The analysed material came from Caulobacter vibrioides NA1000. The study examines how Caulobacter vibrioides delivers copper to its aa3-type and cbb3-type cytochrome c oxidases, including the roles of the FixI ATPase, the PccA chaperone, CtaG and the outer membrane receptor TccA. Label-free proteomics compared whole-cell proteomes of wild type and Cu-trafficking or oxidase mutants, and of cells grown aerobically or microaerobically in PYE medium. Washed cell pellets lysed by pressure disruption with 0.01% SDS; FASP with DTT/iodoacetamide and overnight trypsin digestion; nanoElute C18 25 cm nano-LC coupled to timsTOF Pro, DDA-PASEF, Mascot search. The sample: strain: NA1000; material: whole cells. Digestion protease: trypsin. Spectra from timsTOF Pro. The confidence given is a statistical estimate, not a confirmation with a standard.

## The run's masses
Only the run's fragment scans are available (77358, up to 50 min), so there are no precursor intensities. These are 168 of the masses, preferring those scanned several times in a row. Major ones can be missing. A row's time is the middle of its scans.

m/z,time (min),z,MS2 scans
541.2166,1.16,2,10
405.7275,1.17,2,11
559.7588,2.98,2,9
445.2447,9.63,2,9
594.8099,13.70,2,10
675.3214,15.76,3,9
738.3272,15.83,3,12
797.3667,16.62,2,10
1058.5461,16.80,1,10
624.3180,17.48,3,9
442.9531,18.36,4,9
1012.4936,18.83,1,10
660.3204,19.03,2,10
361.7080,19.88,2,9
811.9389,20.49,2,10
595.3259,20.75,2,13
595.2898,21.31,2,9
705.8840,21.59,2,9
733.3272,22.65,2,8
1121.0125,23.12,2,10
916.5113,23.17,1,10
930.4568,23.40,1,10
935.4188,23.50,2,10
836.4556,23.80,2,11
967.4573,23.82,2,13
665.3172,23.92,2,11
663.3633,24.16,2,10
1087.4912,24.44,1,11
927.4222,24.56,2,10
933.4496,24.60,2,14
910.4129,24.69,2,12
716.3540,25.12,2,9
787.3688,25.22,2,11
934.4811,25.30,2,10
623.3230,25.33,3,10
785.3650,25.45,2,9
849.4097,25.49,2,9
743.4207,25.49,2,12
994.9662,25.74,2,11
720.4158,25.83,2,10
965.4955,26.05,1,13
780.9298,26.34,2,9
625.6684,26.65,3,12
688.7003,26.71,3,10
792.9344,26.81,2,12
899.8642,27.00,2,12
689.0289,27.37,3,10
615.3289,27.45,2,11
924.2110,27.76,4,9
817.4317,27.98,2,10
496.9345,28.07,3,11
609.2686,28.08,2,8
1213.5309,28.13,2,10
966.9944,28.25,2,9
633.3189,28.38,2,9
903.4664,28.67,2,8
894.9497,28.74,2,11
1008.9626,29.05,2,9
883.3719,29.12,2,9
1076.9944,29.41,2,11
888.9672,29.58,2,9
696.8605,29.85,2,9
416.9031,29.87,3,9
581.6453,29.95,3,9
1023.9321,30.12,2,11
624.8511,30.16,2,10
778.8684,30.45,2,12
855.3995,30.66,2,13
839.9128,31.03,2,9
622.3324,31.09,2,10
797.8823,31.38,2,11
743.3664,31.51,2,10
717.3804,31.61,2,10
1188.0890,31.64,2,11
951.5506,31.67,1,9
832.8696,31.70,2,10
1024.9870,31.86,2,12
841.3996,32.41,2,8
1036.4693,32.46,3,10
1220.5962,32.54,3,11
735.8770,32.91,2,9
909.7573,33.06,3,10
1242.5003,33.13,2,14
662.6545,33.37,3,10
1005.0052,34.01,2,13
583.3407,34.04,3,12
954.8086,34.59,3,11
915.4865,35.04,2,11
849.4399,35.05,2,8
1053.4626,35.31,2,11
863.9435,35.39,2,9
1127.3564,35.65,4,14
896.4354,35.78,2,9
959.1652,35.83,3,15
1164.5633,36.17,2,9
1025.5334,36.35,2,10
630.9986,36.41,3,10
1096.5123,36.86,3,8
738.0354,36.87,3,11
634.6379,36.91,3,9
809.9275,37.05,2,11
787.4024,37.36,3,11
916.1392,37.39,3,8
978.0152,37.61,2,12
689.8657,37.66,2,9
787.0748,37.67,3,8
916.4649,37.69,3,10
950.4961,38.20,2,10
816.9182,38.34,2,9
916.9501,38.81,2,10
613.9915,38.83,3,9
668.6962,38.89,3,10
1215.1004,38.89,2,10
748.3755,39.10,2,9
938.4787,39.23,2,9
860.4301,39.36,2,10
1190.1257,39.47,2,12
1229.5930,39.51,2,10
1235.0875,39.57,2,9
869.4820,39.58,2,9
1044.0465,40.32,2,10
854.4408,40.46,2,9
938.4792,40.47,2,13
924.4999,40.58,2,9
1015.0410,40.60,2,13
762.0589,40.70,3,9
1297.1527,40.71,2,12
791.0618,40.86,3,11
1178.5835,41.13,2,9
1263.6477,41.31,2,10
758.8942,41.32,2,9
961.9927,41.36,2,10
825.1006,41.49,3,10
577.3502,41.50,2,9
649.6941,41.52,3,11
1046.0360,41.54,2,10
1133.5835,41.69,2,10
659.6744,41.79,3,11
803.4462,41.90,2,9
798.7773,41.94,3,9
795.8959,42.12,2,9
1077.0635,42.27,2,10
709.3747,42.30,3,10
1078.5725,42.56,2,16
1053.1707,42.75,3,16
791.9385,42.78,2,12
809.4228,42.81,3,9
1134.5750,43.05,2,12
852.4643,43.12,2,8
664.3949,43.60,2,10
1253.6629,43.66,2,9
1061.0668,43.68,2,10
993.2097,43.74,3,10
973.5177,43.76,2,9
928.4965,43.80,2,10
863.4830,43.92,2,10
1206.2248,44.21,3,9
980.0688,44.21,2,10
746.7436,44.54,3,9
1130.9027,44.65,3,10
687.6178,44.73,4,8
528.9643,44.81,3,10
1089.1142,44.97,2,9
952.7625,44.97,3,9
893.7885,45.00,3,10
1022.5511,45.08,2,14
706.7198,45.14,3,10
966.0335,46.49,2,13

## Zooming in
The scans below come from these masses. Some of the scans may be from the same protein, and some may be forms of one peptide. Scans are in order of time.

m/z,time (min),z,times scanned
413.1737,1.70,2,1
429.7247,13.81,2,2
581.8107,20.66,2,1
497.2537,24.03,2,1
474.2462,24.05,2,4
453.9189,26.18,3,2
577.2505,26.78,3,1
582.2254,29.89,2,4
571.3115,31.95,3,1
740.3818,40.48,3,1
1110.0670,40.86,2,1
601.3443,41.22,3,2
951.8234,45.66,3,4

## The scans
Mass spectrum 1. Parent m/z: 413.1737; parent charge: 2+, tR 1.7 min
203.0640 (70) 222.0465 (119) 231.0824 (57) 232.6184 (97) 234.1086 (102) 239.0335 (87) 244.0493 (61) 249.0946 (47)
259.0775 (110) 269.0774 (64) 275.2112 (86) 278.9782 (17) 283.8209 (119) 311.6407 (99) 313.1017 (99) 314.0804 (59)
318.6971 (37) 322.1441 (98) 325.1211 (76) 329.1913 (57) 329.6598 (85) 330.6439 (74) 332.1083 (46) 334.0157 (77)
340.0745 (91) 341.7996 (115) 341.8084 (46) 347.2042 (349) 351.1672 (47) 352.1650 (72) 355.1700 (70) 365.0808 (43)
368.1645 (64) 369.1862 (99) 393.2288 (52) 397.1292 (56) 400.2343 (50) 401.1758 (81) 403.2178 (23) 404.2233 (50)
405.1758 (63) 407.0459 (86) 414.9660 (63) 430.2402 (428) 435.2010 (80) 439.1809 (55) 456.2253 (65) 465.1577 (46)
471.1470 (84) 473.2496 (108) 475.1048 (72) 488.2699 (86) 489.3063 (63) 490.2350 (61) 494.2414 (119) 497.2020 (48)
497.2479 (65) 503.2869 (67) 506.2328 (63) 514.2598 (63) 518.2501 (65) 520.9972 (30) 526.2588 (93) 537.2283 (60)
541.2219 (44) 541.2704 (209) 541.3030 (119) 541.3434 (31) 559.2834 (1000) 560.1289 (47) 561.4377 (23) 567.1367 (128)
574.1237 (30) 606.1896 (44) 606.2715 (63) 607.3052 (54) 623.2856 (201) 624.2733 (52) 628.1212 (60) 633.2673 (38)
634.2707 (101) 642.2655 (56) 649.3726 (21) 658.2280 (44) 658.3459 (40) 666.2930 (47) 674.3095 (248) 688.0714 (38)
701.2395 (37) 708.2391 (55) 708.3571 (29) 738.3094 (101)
Peak labels: 347.20 (y3 +TAR) | 494.24 (y4 +M(+15.99)) | 623.29 (y5 +E) | 738.31 (y6 +D) | 203.06 (b2 +SD) | 332.11 (b3 +E) | 329.19 (y3-H2O) | 430.24 (y4-CH4SO) | 559.28 (y5-CH4SO) | 674.31 (y6-CH4SO)
Call: SDEM(+15.99)TAR - 90%

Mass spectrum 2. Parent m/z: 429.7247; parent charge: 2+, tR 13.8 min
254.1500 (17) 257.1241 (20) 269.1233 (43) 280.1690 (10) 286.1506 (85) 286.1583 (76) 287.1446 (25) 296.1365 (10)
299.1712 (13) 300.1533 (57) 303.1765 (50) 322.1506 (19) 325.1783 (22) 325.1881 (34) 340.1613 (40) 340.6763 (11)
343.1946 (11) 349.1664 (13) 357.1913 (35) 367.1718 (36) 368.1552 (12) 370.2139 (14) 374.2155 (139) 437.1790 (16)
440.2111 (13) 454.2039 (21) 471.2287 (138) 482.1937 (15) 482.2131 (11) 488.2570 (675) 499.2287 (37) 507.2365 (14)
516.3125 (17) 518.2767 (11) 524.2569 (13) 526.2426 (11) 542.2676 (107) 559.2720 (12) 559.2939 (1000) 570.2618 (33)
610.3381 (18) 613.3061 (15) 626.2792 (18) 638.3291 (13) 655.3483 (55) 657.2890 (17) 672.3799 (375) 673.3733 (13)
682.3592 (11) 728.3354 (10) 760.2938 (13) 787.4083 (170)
Peak labels: 303.18 (y2 +QR) | 374.22 (y3 +A) | 488.26 (y4 +N) | 559.29 (y5 +A) | 672.38 (y6 +L) | 787.41 (y7 +D) | 300.15 (b3 +ADL) | 286.15 (y2-NH3) | 357.19 (y3-NH3) | 471.23 (y4-NH3) | 542.27 (y5-NH3) | 655.35 (y6-NH3) | 257.12 (internal-ANA) | 299.17 (internal-LAN)
Call: ADLANAQR - 99%

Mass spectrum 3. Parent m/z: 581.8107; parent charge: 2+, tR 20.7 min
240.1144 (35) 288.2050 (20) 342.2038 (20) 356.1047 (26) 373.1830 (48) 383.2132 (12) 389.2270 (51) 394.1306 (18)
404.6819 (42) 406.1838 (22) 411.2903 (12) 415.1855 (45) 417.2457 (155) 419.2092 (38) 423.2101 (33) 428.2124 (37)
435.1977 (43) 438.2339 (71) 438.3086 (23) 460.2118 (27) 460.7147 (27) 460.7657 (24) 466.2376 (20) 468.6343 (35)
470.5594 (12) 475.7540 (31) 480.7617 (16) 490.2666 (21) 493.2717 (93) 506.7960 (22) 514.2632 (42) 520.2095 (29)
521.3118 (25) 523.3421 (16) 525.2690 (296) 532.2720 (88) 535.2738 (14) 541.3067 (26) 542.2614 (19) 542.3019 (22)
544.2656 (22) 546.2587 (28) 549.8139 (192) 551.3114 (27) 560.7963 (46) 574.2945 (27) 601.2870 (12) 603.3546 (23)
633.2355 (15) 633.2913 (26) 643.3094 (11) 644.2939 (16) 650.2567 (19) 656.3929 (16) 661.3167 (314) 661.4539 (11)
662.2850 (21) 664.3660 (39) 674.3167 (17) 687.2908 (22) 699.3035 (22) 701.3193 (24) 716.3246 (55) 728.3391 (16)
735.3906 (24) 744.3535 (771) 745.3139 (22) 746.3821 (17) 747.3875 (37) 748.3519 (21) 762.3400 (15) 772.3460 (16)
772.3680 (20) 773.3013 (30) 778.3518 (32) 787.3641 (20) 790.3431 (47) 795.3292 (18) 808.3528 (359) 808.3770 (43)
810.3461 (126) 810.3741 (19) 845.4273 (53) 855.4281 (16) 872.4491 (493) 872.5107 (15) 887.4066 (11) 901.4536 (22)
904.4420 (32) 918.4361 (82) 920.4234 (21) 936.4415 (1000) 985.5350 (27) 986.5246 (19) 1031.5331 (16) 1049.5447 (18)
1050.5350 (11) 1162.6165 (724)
Peak labels: 288.21 (y2 +LR) | 417.25 (y3 +E) | 532.27 (y4 +D) | 661.32 (y5 +E) | 808.35 (y6 +M(+15.99)) | 404.68 (y6++) | 936.44 (y7 +K) | 1049.54 (y8 +L) | 525.27 (y8++) | 746.38 (b6) | 514.26 (y4-H2O) | 643.31 (y5-H2O) | 644.29 (y5-NH3) | 744.35 (y6-CH4SO) | 790.34 (y6-H2O) | 872.45 (y7-CH4SO) | 918.44 (y7-H2O) | 460.21 (y7-NH3++) | 985.54 (y8-CH4SO) | 1031.53 (y8-H2O) | 493.27 (y8-CH4SO++) | 438.31 (b4-CH4SO) | 549.81 (parent-CH4SO++) | 1162.62 (parent) | 520.21 (internal-KM(+15.99)ED) | 460.71 (y7-NH3++ M+1)
Call: LLKM(+15.99)EDELR - 99%

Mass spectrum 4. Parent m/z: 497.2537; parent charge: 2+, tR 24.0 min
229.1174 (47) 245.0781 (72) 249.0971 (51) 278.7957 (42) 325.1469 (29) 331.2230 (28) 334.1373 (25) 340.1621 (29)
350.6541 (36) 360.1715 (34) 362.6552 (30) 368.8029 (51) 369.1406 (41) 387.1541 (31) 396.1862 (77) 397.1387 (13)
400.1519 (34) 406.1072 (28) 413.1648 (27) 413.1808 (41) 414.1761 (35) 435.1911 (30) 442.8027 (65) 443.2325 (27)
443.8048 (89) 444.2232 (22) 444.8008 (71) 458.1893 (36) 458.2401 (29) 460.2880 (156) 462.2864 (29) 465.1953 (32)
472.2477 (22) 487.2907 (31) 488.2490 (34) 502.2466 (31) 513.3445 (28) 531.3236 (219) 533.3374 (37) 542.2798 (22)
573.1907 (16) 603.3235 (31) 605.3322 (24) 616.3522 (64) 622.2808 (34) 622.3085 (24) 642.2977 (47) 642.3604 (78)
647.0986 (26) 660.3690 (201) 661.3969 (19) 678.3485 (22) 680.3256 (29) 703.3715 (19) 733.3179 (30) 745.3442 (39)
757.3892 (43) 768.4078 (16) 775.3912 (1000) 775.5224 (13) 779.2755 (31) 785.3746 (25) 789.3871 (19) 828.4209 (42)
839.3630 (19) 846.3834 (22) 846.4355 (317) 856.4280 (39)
Peak labels: 460.29 (y4) | 531.32 (y5 +A) | 660.37 (y6 +E) | 775.39 (y7 +D) | 846.44 (y8 +A) | 334.14 (b3 +FAD) | 642.36 (y6-H2O) | 757.39 (y7-H2O) | 828.42 (y8-H2O) | 488.25 (parent-H2O++) | 245.08 (internal-DE)
Call: FADEAAITR - 99%

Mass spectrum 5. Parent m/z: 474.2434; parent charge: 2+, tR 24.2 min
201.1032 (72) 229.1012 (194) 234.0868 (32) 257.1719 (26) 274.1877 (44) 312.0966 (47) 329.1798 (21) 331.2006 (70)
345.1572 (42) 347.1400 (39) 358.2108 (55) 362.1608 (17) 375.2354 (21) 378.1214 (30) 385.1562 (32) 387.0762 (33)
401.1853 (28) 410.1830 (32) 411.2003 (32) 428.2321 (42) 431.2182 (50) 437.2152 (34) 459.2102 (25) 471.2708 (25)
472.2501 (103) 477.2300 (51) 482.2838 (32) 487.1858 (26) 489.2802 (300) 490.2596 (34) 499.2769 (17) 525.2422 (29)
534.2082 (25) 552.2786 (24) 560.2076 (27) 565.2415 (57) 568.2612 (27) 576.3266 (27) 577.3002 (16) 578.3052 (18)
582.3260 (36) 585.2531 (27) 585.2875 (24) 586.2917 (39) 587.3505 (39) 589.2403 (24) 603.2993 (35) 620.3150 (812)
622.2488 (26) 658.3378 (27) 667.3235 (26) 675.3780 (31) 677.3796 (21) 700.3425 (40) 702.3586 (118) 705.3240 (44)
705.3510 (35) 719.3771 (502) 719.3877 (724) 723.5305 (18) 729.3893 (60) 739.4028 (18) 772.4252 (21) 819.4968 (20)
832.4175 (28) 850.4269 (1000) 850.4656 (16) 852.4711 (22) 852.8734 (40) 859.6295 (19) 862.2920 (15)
Peak labels: 274.19 (y2 +VR) | 375.24 (y3 +T) | 489.28 (y4 +N) | 620.32 (y5 +M) | 719.39 (y6 +V) | 850.43 (y7 +M) | 229.10 (b2 +PM) | 459.21 (b4 +VM) | 358.21 (y3-NH3) | 471.27 (y4-H2O) | 472.25 (y4-NH3) | 702.36 (y6-NH3) | 832.42 (y7-H2O) | 201.10 (a2) | 431.22 (a4) | 345.16 (internal-VMN) | 347.14 (internal-MNT)
Call: PMVMNTVR - 99%

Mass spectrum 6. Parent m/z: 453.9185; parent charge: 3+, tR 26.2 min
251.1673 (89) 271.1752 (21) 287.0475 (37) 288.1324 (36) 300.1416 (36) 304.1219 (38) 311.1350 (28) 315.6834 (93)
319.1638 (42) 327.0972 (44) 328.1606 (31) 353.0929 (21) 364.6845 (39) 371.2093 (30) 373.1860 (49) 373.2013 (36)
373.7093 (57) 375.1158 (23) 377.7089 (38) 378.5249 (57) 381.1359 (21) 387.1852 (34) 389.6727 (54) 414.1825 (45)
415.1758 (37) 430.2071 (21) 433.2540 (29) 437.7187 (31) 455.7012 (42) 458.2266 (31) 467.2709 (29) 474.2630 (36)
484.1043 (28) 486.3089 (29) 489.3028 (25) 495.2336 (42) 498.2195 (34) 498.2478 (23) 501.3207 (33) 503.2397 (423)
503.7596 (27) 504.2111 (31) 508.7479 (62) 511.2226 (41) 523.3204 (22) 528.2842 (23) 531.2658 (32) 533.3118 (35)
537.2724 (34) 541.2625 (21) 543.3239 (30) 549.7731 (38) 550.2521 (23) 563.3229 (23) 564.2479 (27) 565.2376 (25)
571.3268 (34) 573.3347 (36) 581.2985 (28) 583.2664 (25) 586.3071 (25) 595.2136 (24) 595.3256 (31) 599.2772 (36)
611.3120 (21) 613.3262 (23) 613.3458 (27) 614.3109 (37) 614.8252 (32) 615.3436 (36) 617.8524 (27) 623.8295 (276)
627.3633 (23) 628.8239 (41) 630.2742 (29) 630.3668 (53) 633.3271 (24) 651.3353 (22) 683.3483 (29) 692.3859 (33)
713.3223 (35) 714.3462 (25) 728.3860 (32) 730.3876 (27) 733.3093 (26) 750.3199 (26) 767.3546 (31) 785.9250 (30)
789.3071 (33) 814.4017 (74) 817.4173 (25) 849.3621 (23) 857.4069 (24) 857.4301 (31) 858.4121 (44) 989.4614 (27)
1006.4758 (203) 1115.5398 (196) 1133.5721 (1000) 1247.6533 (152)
Against scan 3, this peptide measures about 197.13 Da heavier. Shifted by that mass, divided by the ion's charge: that scan's y6++ to 503.24 (y8++ here), y7 to 1133.57 (y9 here), y8++ to 623.83 (y10++ here).
Peak labels: 501.32 (y4) | 251.17 (y4++) | 630.37 (y5 +E) | 315.68 (y5++) | 373.20 (y6++ +D) | 437.72 (y7++ +E) | 503.24 (y8++ +M) | 1133.57 (y9 +K) | 378.52 (y9+++) | 623.83 (y10++ +L) | 486.31 (b4) | 615.34 (b5 +E) | 730.39 (b6 +D) | 430.21 (b7++ +E) | 371.21 (y3-NH3) | 613.35 (y5-NH3) | 364.68 (y6-NH3++) | 857.41 (y7-NH3) | 614.83 (y10-H2O++) | 504.21 (internal-KMED)
Call: LLKMEDELRGR - 99%

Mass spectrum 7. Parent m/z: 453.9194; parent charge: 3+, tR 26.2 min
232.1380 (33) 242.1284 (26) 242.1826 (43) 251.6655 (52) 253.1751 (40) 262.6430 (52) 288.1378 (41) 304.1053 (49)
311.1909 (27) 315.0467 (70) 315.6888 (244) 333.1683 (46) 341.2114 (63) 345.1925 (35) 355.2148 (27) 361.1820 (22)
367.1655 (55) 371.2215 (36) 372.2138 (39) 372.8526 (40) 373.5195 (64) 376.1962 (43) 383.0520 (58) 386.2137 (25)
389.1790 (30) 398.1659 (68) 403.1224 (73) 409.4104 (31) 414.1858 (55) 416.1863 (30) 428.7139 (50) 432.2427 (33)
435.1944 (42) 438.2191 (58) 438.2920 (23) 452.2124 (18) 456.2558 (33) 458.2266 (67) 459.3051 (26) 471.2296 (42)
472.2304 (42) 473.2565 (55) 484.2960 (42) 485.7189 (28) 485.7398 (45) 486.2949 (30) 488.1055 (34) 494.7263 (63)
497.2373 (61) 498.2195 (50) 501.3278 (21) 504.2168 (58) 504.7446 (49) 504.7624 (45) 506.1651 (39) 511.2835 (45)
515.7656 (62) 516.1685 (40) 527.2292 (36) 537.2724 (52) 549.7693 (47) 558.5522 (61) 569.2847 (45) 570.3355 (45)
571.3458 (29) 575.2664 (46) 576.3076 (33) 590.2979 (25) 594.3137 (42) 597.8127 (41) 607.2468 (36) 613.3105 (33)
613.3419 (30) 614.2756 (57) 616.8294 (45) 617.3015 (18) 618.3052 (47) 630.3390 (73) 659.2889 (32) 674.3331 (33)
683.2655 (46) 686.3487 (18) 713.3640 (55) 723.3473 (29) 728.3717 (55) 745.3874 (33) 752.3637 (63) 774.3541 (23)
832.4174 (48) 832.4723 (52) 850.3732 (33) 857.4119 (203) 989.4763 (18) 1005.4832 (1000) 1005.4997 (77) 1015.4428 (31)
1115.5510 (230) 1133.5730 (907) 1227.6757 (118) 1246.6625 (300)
The same precursor as scan 6 and at about the same time. Shared peaks include that scan's y4, y5++ and y9.
Peak labels: 232.14 (y2 +GR) | 501.33 (y4 +LR) | 315.69 (y5++ +E) | 1005.48 (y8 +MED) | 1133.57 (y9 +K) | 1246.66 (y10 +L) | 484.30 (y4-NH3) | 613.34 (y5-NH3) | 728.37 (y6-NH3) | 857.41 (y7-NH3) | 428.71 (y7-H2O++) | 494.73 (y8-NH3++) | 713.36 (b6-NH3) | 456.26 (internal-ELRG) | 504.22 (internal-KMED)
Call: LLKMEDELRGR - 99%

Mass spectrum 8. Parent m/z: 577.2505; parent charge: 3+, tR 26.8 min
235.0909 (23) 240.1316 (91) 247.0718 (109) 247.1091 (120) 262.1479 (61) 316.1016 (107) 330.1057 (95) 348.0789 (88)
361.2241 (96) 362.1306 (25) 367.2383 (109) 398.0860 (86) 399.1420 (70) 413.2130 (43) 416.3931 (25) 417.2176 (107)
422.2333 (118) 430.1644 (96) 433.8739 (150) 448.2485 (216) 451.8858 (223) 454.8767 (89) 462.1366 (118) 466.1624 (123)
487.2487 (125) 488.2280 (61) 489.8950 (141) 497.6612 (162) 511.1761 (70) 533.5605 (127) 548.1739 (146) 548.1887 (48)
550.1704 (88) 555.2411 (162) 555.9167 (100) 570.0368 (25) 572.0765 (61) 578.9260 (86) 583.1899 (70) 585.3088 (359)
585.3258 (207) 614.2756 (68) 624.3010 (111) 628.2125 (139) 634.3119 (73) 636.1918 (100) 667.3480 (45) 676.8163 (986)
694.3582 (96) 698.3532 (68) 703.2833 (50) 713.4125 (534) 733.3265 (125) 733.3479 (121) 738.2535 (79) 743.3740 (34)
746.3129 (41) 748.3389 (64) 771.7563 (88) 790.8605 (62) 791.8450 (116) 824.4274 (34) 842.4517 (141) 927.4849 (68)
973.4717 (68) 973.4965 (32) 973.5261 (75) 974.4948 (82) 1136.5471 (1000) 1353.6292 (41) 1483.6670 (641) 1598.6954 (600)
Peak labels: 262.15 (y2 +SR) | 361.22 (y3 +V) | 448.25 (y4 +S) | 585.31 (y5 +H) | 713.41 (y6 +K) | 842.45 (y7 +E) | 973.50 (y8 +M) | 487.25 (y8++) | 1136.55 (y9 +Y) | 676.82 (y11++ +SE) | 1483.67 (y12 +M) | 1598.70 (y13 +D) | 247.07 (b2 +MD) | 824.43 (y7-H2O) | 413.21 (y7-NH3++) | 624.30 (y10-H2O++) | 733.33 (y12-H2O++) | 790.86 (y13-H2O++)
Call: MDMSEYMEKHSVSR - 99%

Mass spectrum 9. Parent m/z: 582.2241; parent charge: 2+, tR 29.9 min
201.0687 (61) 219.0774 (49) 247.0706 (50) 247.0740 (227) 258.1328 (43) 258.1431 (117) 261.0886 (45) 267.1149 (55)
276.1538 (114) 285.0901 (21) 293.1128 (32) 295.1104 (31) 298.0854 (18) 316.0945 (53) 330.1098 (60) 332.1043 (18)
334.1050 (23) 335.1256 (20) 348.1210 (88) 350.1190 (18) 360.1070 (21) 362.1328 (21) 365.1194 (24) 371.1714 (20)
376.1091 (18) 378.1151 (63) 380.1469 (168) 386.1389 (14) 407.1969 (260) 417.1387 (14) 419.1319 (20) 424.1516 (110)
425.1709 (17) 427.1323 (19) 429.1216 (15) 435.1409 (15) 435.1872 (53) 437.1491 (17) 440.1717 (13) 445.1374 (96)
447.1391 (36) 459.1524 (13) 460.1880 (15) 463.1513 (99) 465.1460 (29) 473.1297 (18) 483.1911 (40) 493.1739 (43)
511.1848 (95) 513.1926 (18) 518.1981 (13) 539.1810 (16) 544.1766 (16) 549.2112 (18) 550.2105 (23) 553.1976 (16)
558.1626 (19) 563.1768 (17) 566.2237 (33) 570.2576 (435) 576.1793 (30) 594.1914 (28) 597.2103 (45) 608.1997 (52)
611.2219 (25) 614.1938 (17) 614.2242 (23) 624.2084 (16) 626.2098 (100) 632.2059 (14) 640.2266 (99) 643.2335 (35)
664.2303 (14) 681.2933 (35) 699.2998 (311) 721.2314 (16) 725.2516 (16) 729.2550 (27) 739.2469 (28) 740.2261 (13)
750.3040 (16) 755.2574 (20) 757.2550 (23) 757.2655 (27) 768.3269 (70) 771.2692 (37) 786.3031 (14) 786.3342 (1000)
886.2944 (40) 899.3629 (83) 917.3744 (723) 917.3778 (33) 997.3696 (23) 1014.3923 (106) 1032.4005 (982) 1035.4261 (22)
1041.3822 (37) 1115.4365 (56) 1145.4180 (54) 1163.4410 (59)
Relative to scan 8, this peptide measures about 566.30 Da lighter. Shared peaks include that scan's b2. Shifted by that mass: that scan's y7 to 276.15 (y2 here), y8 to 407.20 (y3 here), y9 to 570.26 (y4 here), y12 to 917.37 (y7 here), y13 to 1032.40 (y8 here).
Peak labels: 276.15 (y2 +EK) | 407.20 (y3 +M) | 570.26 (y4 +Y) | 699.30 (y5 +E) | 786.33 (y6 +S) | 917.37 (y7 +M) | 1032.40 (y8 +D) | 247.07 (b2 +MD) | 378.12 (b3 +M) | 465.15 (b4 +S) | 594.19 (b5 +E) | 757.26 (b6 +Y) | 258.14 (y2-H2O) | 681.29 (y5-H2O) | 768.33 (y6-H2O) | 899.36 (y7-H2O) | 1014.39 (y8-H2O) | 360.11 (b3-H2O) | 447.14 (b4-H2O) | 576.18 (b5-H2O) | 739.25 (b6-H2O) | 219.08 (a2) | 350.12 (a3) | 437.15 (a4) | 729.26 (a6) | 1163.44 (parent) | 261.09 (internal-ME) | 267.11 (internal-YM-CO) | 293.11 (internal-EY) | 295.11 (internal-YM) | 316.09 (internal-DMS-H2O) | 330.11 (internal-MSE-H2O) | 334.11 (internal-DMS) | 348.12 (internal-MSE) | 362.13 (internal-SEY-H2O) | 380.15 (internal-SEY) | 424.15 (internal-EYM) | 463.15 (internal-DMSE) | 511.18 (internal-MSEY) | 553.20 (internal-EYME)
Call: MDMSEYMEK - 99%

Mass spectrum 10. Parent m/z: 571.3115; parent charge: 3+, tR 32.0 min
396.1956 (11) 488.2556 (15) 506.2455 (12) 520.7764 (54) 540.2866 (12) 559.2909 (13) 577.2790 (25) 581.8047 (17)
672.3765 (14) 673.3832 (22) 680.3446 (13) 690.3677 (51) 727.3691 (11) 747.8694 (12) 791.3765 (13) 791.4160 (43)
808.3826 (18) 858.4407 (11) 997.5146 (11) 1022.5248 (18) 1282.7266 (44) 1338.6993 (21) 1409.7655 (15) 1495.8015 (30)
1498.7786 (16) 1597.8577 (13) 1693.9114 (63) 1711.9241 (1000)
Compared with scan 2, the neutral mass is about 853.48 Da heavier. Recurring here: that scan's y4, y5 and y6.
Peak labels: 488.26 (y4) | 559.29 (y5 +A) | 672.38 (y6 +L) | 858.44 (y8 +AD) | 520.78 (b9++) | 1338.70 (b12 +LAN) | 997.51 (y9-NH3) | 1022.52 (b9-H2O) | 1711.92 (parent)
Call: EALDRLRADLANAQR - 90%
Probably co-isolated: NTIDHVQITIAETEK (3+), giving 506.25 (y4) | 577.28 (y5) | 690.37 (y6) | 791.42 (y7)

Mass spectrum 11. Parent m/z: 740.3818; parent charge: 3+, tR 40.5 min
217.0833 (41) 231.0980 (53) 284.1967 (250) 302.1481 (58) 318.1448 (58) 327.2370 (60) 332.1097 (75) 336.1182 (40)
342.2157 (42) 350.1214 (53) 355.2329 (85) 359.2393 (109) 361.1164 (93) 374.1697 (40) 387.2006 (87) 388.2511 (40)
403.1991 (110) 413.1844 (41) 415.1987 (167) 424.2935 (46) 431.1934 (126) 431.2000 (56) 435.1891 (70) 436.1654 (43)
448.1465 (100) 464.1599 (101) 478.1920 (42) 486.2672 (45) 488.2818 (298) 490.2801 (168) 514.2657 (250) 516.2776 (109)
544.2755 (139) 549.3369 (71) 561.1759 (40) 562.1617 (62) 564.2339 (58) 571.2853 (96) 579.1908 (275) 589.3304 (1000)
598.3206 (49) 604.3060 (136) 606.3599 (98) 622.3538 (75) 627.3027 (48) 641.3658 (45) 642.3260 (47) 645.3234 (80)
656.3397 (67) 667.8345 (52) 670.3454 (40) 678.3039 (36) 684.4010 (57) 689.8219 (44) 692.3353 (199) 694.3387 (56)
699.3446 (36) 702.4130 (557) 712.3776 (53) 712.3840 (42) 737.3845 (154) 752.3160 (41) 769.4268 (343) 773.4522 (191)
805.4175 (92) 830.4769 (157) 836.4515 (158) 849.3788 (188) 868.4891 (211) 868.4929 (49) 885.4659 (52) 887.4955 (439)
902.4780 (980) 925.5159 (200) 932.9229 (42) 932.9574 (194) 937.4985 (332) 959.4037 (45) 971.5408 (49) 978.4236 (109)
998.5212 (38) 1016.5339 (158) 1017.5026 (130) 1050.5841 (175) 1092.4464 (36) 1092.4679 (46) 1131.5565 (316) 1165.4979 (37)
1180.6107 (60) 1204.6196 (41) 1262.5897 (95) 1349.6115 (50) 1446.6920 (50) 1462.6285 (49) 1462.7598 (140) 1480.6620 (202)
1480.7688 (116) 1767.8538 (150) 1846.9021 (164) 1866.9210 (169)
Peak labels: 359.24 (y3 +AIR) | 488.28 (y4 +E) | 589.33 (y5 +T) | 702.41 (y6 +L) | 773.45 (y7 +A) | 830.48 (y8 +G) | 887.50 (y9 +G) | 1016.53 (y10 +E) | 1131.56 (y11 +D) | 1767.85 (y17) | 932.96 (y18++ +P) | 284.20 (b3 +LIG) | 355.23 (b4 +A) | 549.34 (b6 +PP) | 606.36 (b7 +G) | 769.43 (b8 +Y) | 868.49 (b9 +V) | 925.52 (b10 +G) | 1446.69 (b15) | 342.22 (y3-NH3) | 684.40 (y6-H2O) | 998.52 (y10-H2O) | 1846.90 (y18-H2O) | 327.24 (a4) | 318.14 (internal-PGY) | 336.12 (internal-GYD) | 415.20 (internal-PPGY) | 435.19 (internal-VGYD) | 514.27 (internal-PPGYV) | 571.29 (internal-PPGYVG)
Call: LIGAPPGYVGYDEGGALTEAIR - 99%
Probably co-isolated: MSMNDPLSDMIAR (2+), giving 350.12 (b3) | 464.16 (b4) | 490.28 (y4) | 579.19 (b5) | 692.34 (y6) | 805.42 (y7) | 902.48 (y8) | 1017.50 (y9) | 1262.59 (y11) | 1349.61 (y12)

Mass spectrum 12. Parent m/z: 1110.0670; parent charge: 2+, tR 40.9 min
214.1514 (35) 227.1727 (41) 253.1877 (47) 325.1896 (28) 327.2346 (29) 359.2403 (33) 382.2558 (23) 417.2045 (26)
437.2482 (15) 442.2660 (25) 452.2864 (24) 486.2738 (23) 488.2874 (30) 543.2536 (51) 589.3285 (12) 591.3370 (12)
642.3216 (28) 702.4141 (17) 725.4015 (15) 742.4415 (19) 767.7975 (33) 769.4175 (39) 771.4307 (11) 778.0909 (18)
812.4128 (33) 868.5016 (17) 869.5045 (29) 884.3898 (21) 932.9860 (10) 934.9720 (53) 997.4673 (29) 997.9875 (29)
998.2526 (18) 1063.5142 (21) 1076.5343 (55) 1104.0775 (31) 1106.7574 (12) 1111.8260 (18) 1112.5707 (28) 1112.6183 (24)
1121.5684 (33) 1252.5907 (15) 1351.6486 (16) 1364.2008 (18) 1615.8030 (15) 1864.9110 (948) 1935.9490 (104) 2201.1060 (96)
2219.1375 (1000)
The same neutral mass as scan 11, at another charge and at about the same time. Shared peaks include scan 11's b8, b9, y3, y4, y5 and y6.
Peak labels: 359.24 (y3 +AIR) | 488.29 (y4 +E) | 589.33 (y5 +T) | 702.41 (y6 +L) | 1351.65 (y13) | 1864.91 (y18) | 1935.95 (y19 +A) | 227.17 (b2 +LI) | 452.29 (b5 +GAP) | 769.42 (b8 +PGY) | 868.50 (b9 +V) | 2219.14 (parent)
Call: LIGAPPGYVGYDEGGALTEAIR - 90%

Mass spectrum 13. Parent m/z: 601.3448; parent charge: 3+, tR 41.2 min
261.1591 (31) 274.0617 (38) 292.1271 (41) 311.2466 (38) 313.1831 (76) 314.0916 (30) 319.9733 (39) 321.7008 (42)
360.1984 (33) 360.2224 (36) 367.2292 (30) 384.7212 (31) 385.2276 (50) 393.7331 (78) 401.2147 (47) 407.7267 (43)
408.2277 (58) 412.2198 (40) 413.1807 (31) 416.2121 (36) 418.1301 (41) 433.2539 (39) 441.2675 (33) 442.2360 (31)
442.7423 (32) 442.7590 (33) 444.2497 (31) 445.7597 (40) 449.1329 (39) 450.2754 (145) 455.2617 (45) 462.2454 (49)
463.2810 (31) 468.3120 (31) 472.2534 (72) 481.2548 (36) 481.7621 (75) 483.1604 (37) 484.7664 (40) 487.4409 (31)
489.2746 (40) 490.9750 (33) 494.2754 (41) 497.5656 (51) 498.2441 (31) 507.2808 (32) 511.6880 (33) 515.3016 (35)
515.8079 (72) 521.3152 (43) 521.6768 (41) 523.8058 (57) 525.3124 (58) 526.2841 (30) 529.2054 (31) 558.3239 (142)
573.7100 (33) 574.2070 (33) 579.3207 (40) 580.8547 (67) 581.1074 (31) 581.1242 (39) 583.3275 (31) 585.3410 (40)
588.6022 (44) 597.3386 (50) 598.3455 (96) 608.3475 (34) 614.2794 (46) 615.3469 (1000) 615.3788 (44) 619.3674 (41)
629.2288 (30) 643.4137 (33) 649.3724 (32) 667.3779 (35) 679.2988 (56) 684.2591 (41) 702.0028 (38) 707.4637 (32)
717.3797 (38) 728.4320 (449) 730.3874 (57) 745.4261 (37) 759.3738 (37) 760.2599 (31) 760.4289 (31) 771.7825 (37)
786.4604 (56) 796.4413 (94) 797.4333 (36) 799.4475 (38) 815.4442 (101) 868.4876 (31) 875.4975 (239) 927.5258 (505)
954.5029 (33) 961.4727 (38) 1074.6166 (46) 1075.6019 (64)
Peak labels: 360.22 (y4) | 558.32 (y6 +PT) | 615.35 (y7 +G) | 728.43 (y8 +L) | 875.50 (y9 +F) | 745.43 (y15++) | 313.18 (b3 +PSK) | 667.38 (b7) | 407.73 (b8++ +F) | 927.53 (b9 +L) | 444.25 (y5-NH3) | 597.34 (y7-H2O) | 649.37 (b7-H2O) | 796.44 (b8-H2O) | 455.26 (b9-H2O++) | 585.34 (b11-H2O++) | 261.16 (internal-FL) | 292.13 (internal-GSF) | 408.23 (internal-FLF) | 412.22 (internal-PTGVG) | 521.32 (internal-FLFL)
Call: PSKPIGSFLFLGPTGVGK - 90%

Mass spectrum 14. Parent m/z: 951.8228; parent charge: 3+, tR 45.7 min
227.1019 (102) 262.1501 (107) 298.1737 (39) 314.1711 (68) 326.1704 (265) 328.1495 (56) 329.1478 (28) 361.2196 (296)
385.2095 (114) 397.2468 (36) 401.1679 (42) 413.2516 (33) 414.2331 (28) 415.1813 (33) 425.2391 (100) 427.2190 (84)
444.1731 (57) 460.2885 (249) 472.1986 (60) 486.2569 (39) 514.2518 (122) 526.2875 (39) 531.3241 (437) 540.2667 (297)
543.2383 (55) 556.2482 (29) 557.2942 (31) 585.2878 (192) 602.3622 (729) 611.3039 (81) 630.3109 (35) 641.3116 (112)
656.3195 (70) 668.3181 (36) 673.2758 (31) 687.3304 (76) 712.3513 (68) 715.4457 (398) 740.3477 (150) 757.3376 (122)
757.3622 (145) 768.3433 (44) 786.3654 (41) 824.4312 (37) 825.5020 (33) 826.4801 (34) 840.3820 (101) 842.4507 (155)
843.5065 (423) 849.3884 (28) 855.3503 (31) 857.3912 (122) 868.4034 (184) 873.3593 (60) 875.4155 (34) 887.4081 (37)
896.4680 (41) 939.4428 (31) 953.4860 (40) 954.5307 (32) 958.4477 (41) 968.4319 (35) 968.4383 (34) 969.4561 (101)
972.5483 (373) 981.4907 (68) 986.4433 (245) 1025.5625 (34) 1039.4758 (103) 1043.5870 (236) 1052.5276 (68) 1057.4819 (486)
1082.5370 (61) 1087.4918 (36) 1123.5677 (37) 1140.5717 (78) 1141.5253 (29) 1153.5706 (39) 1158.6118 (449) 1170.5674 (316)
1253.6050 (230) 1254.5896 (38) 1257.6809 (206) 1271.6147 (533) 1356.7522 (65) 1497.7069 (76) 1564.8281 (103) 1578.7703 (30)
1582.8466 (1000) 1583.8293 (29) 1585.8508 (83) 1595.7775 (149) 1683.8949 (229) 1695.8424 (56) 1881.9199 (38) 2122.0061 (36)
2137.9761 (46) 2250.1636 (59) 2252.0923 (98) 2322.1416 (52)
Peak labels: 262.15 (y2 +SR) | 361.22 (y3 +V) | 460.29 (y4 +V) | 531.32 (y5 +A) | 602.36 (y6 +A) | 715.45 (y7 +I) | 843.51 (y8 +Q) | 972.55 (y9 +E) | 1043.59 (y10 +A) | 1158.61 (y11 +D) | 1257.68 (y12 +V) | 1356.75 (y13 +V) | 1582.85 (y15 +PE) | 1683.89 (y16 +T) | 842.45 (y16++) | 314.17 (b3 +LAE) | 385.21 (b4 +A) | 514.25 (b5 +E) | 585.29 (b6 +A) | 757.34 (b8 +GD) | 986.44 (b10 +TQ) | 1057.48 (b11 +A) | 1170.57 (b12 +L) | 1271.61 (b13 +T) | 1497.71 (b15 +PE) | 1695.84 (b17 +VV) | 1881.92 (b19 +DA) | 2252.09 (b22 +EQI) | 825.50 (y8-H2O) | 826.48 (y8-NH3) | 413.25 (y8-H2O++) | 954.53 (y9-H2O) | 1564.83 (y15-H2O) | 840.38 (b9-H2O) | 968.43 (b10-H2O) | 1039.48 (b11-H2O) | 1253.61 (b13-H2O) | 1254.59 (b13-NH3) | 1578.77 (b16-H2O) | 486.26 (a5) | 557.29 (a6) | 958.45 (a10) | 227.10 (internal-PE) | 326.17 (internal-PEV) | 328.15 (internal-TPE) | 329.15 (internal-AEQ) | 401.17 (internal-AEAE) | 414.23 (internal-TQAL) | 415.18 (internal-VDAE) | 425.24 (internal-PEVV) | 427.22 (internal-TPEV) | 444.17 (internal-DAEQ) | 540.27 (internal-PEVVD) | 611.30 (internal-PEVVDA)
Call: LAEAEAGDTQALTPEVVDAEQIAAVVSR - 99%

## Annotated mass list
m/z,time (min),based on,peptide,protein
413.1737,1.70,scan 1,SDEM(+15.99)TAR,clpB
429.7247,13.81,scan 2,ADLANAQR,clpB
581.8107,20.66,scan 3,LLKM(+15.99)EDELR,clpB
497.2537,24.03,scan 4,FADEAAITR,clpB
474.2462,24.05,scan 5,PMVMNTVR,clpB
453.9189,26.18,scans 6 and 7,LLKMEDELRGR,clpB
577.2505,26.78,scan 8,MDMSEYMEKHSVSR,clpB
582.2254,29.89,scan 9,MDMSEYMEK,clpB
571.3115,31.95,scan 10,EALDRLRADLANAQR,clpB
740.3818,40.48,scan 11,LIGAPPGYVGYDEGGALTEAIR,clpB
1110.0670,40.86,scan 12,LIGAPPGYVGYDEGGALTEAIR,clpB
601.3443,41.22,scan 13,PSKPIGSFLFLGPTGVGK,clpB
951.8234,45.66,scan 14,LAEAEAGDTQALTPEVVDAEQIAAVVSR,clpB

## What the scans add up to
- Scans 1, 2, 3, 4, 5, 6, 7, 8, 9, 10, 11, 12, 13 and 14: 12 peptides of Chaperone protein ClpB (clpB, Q9A9T4). These scans cover residues 455-461, 477-491, 513-540, 557-567, 592-609, 621-665 and 737-744 of its 859 residues.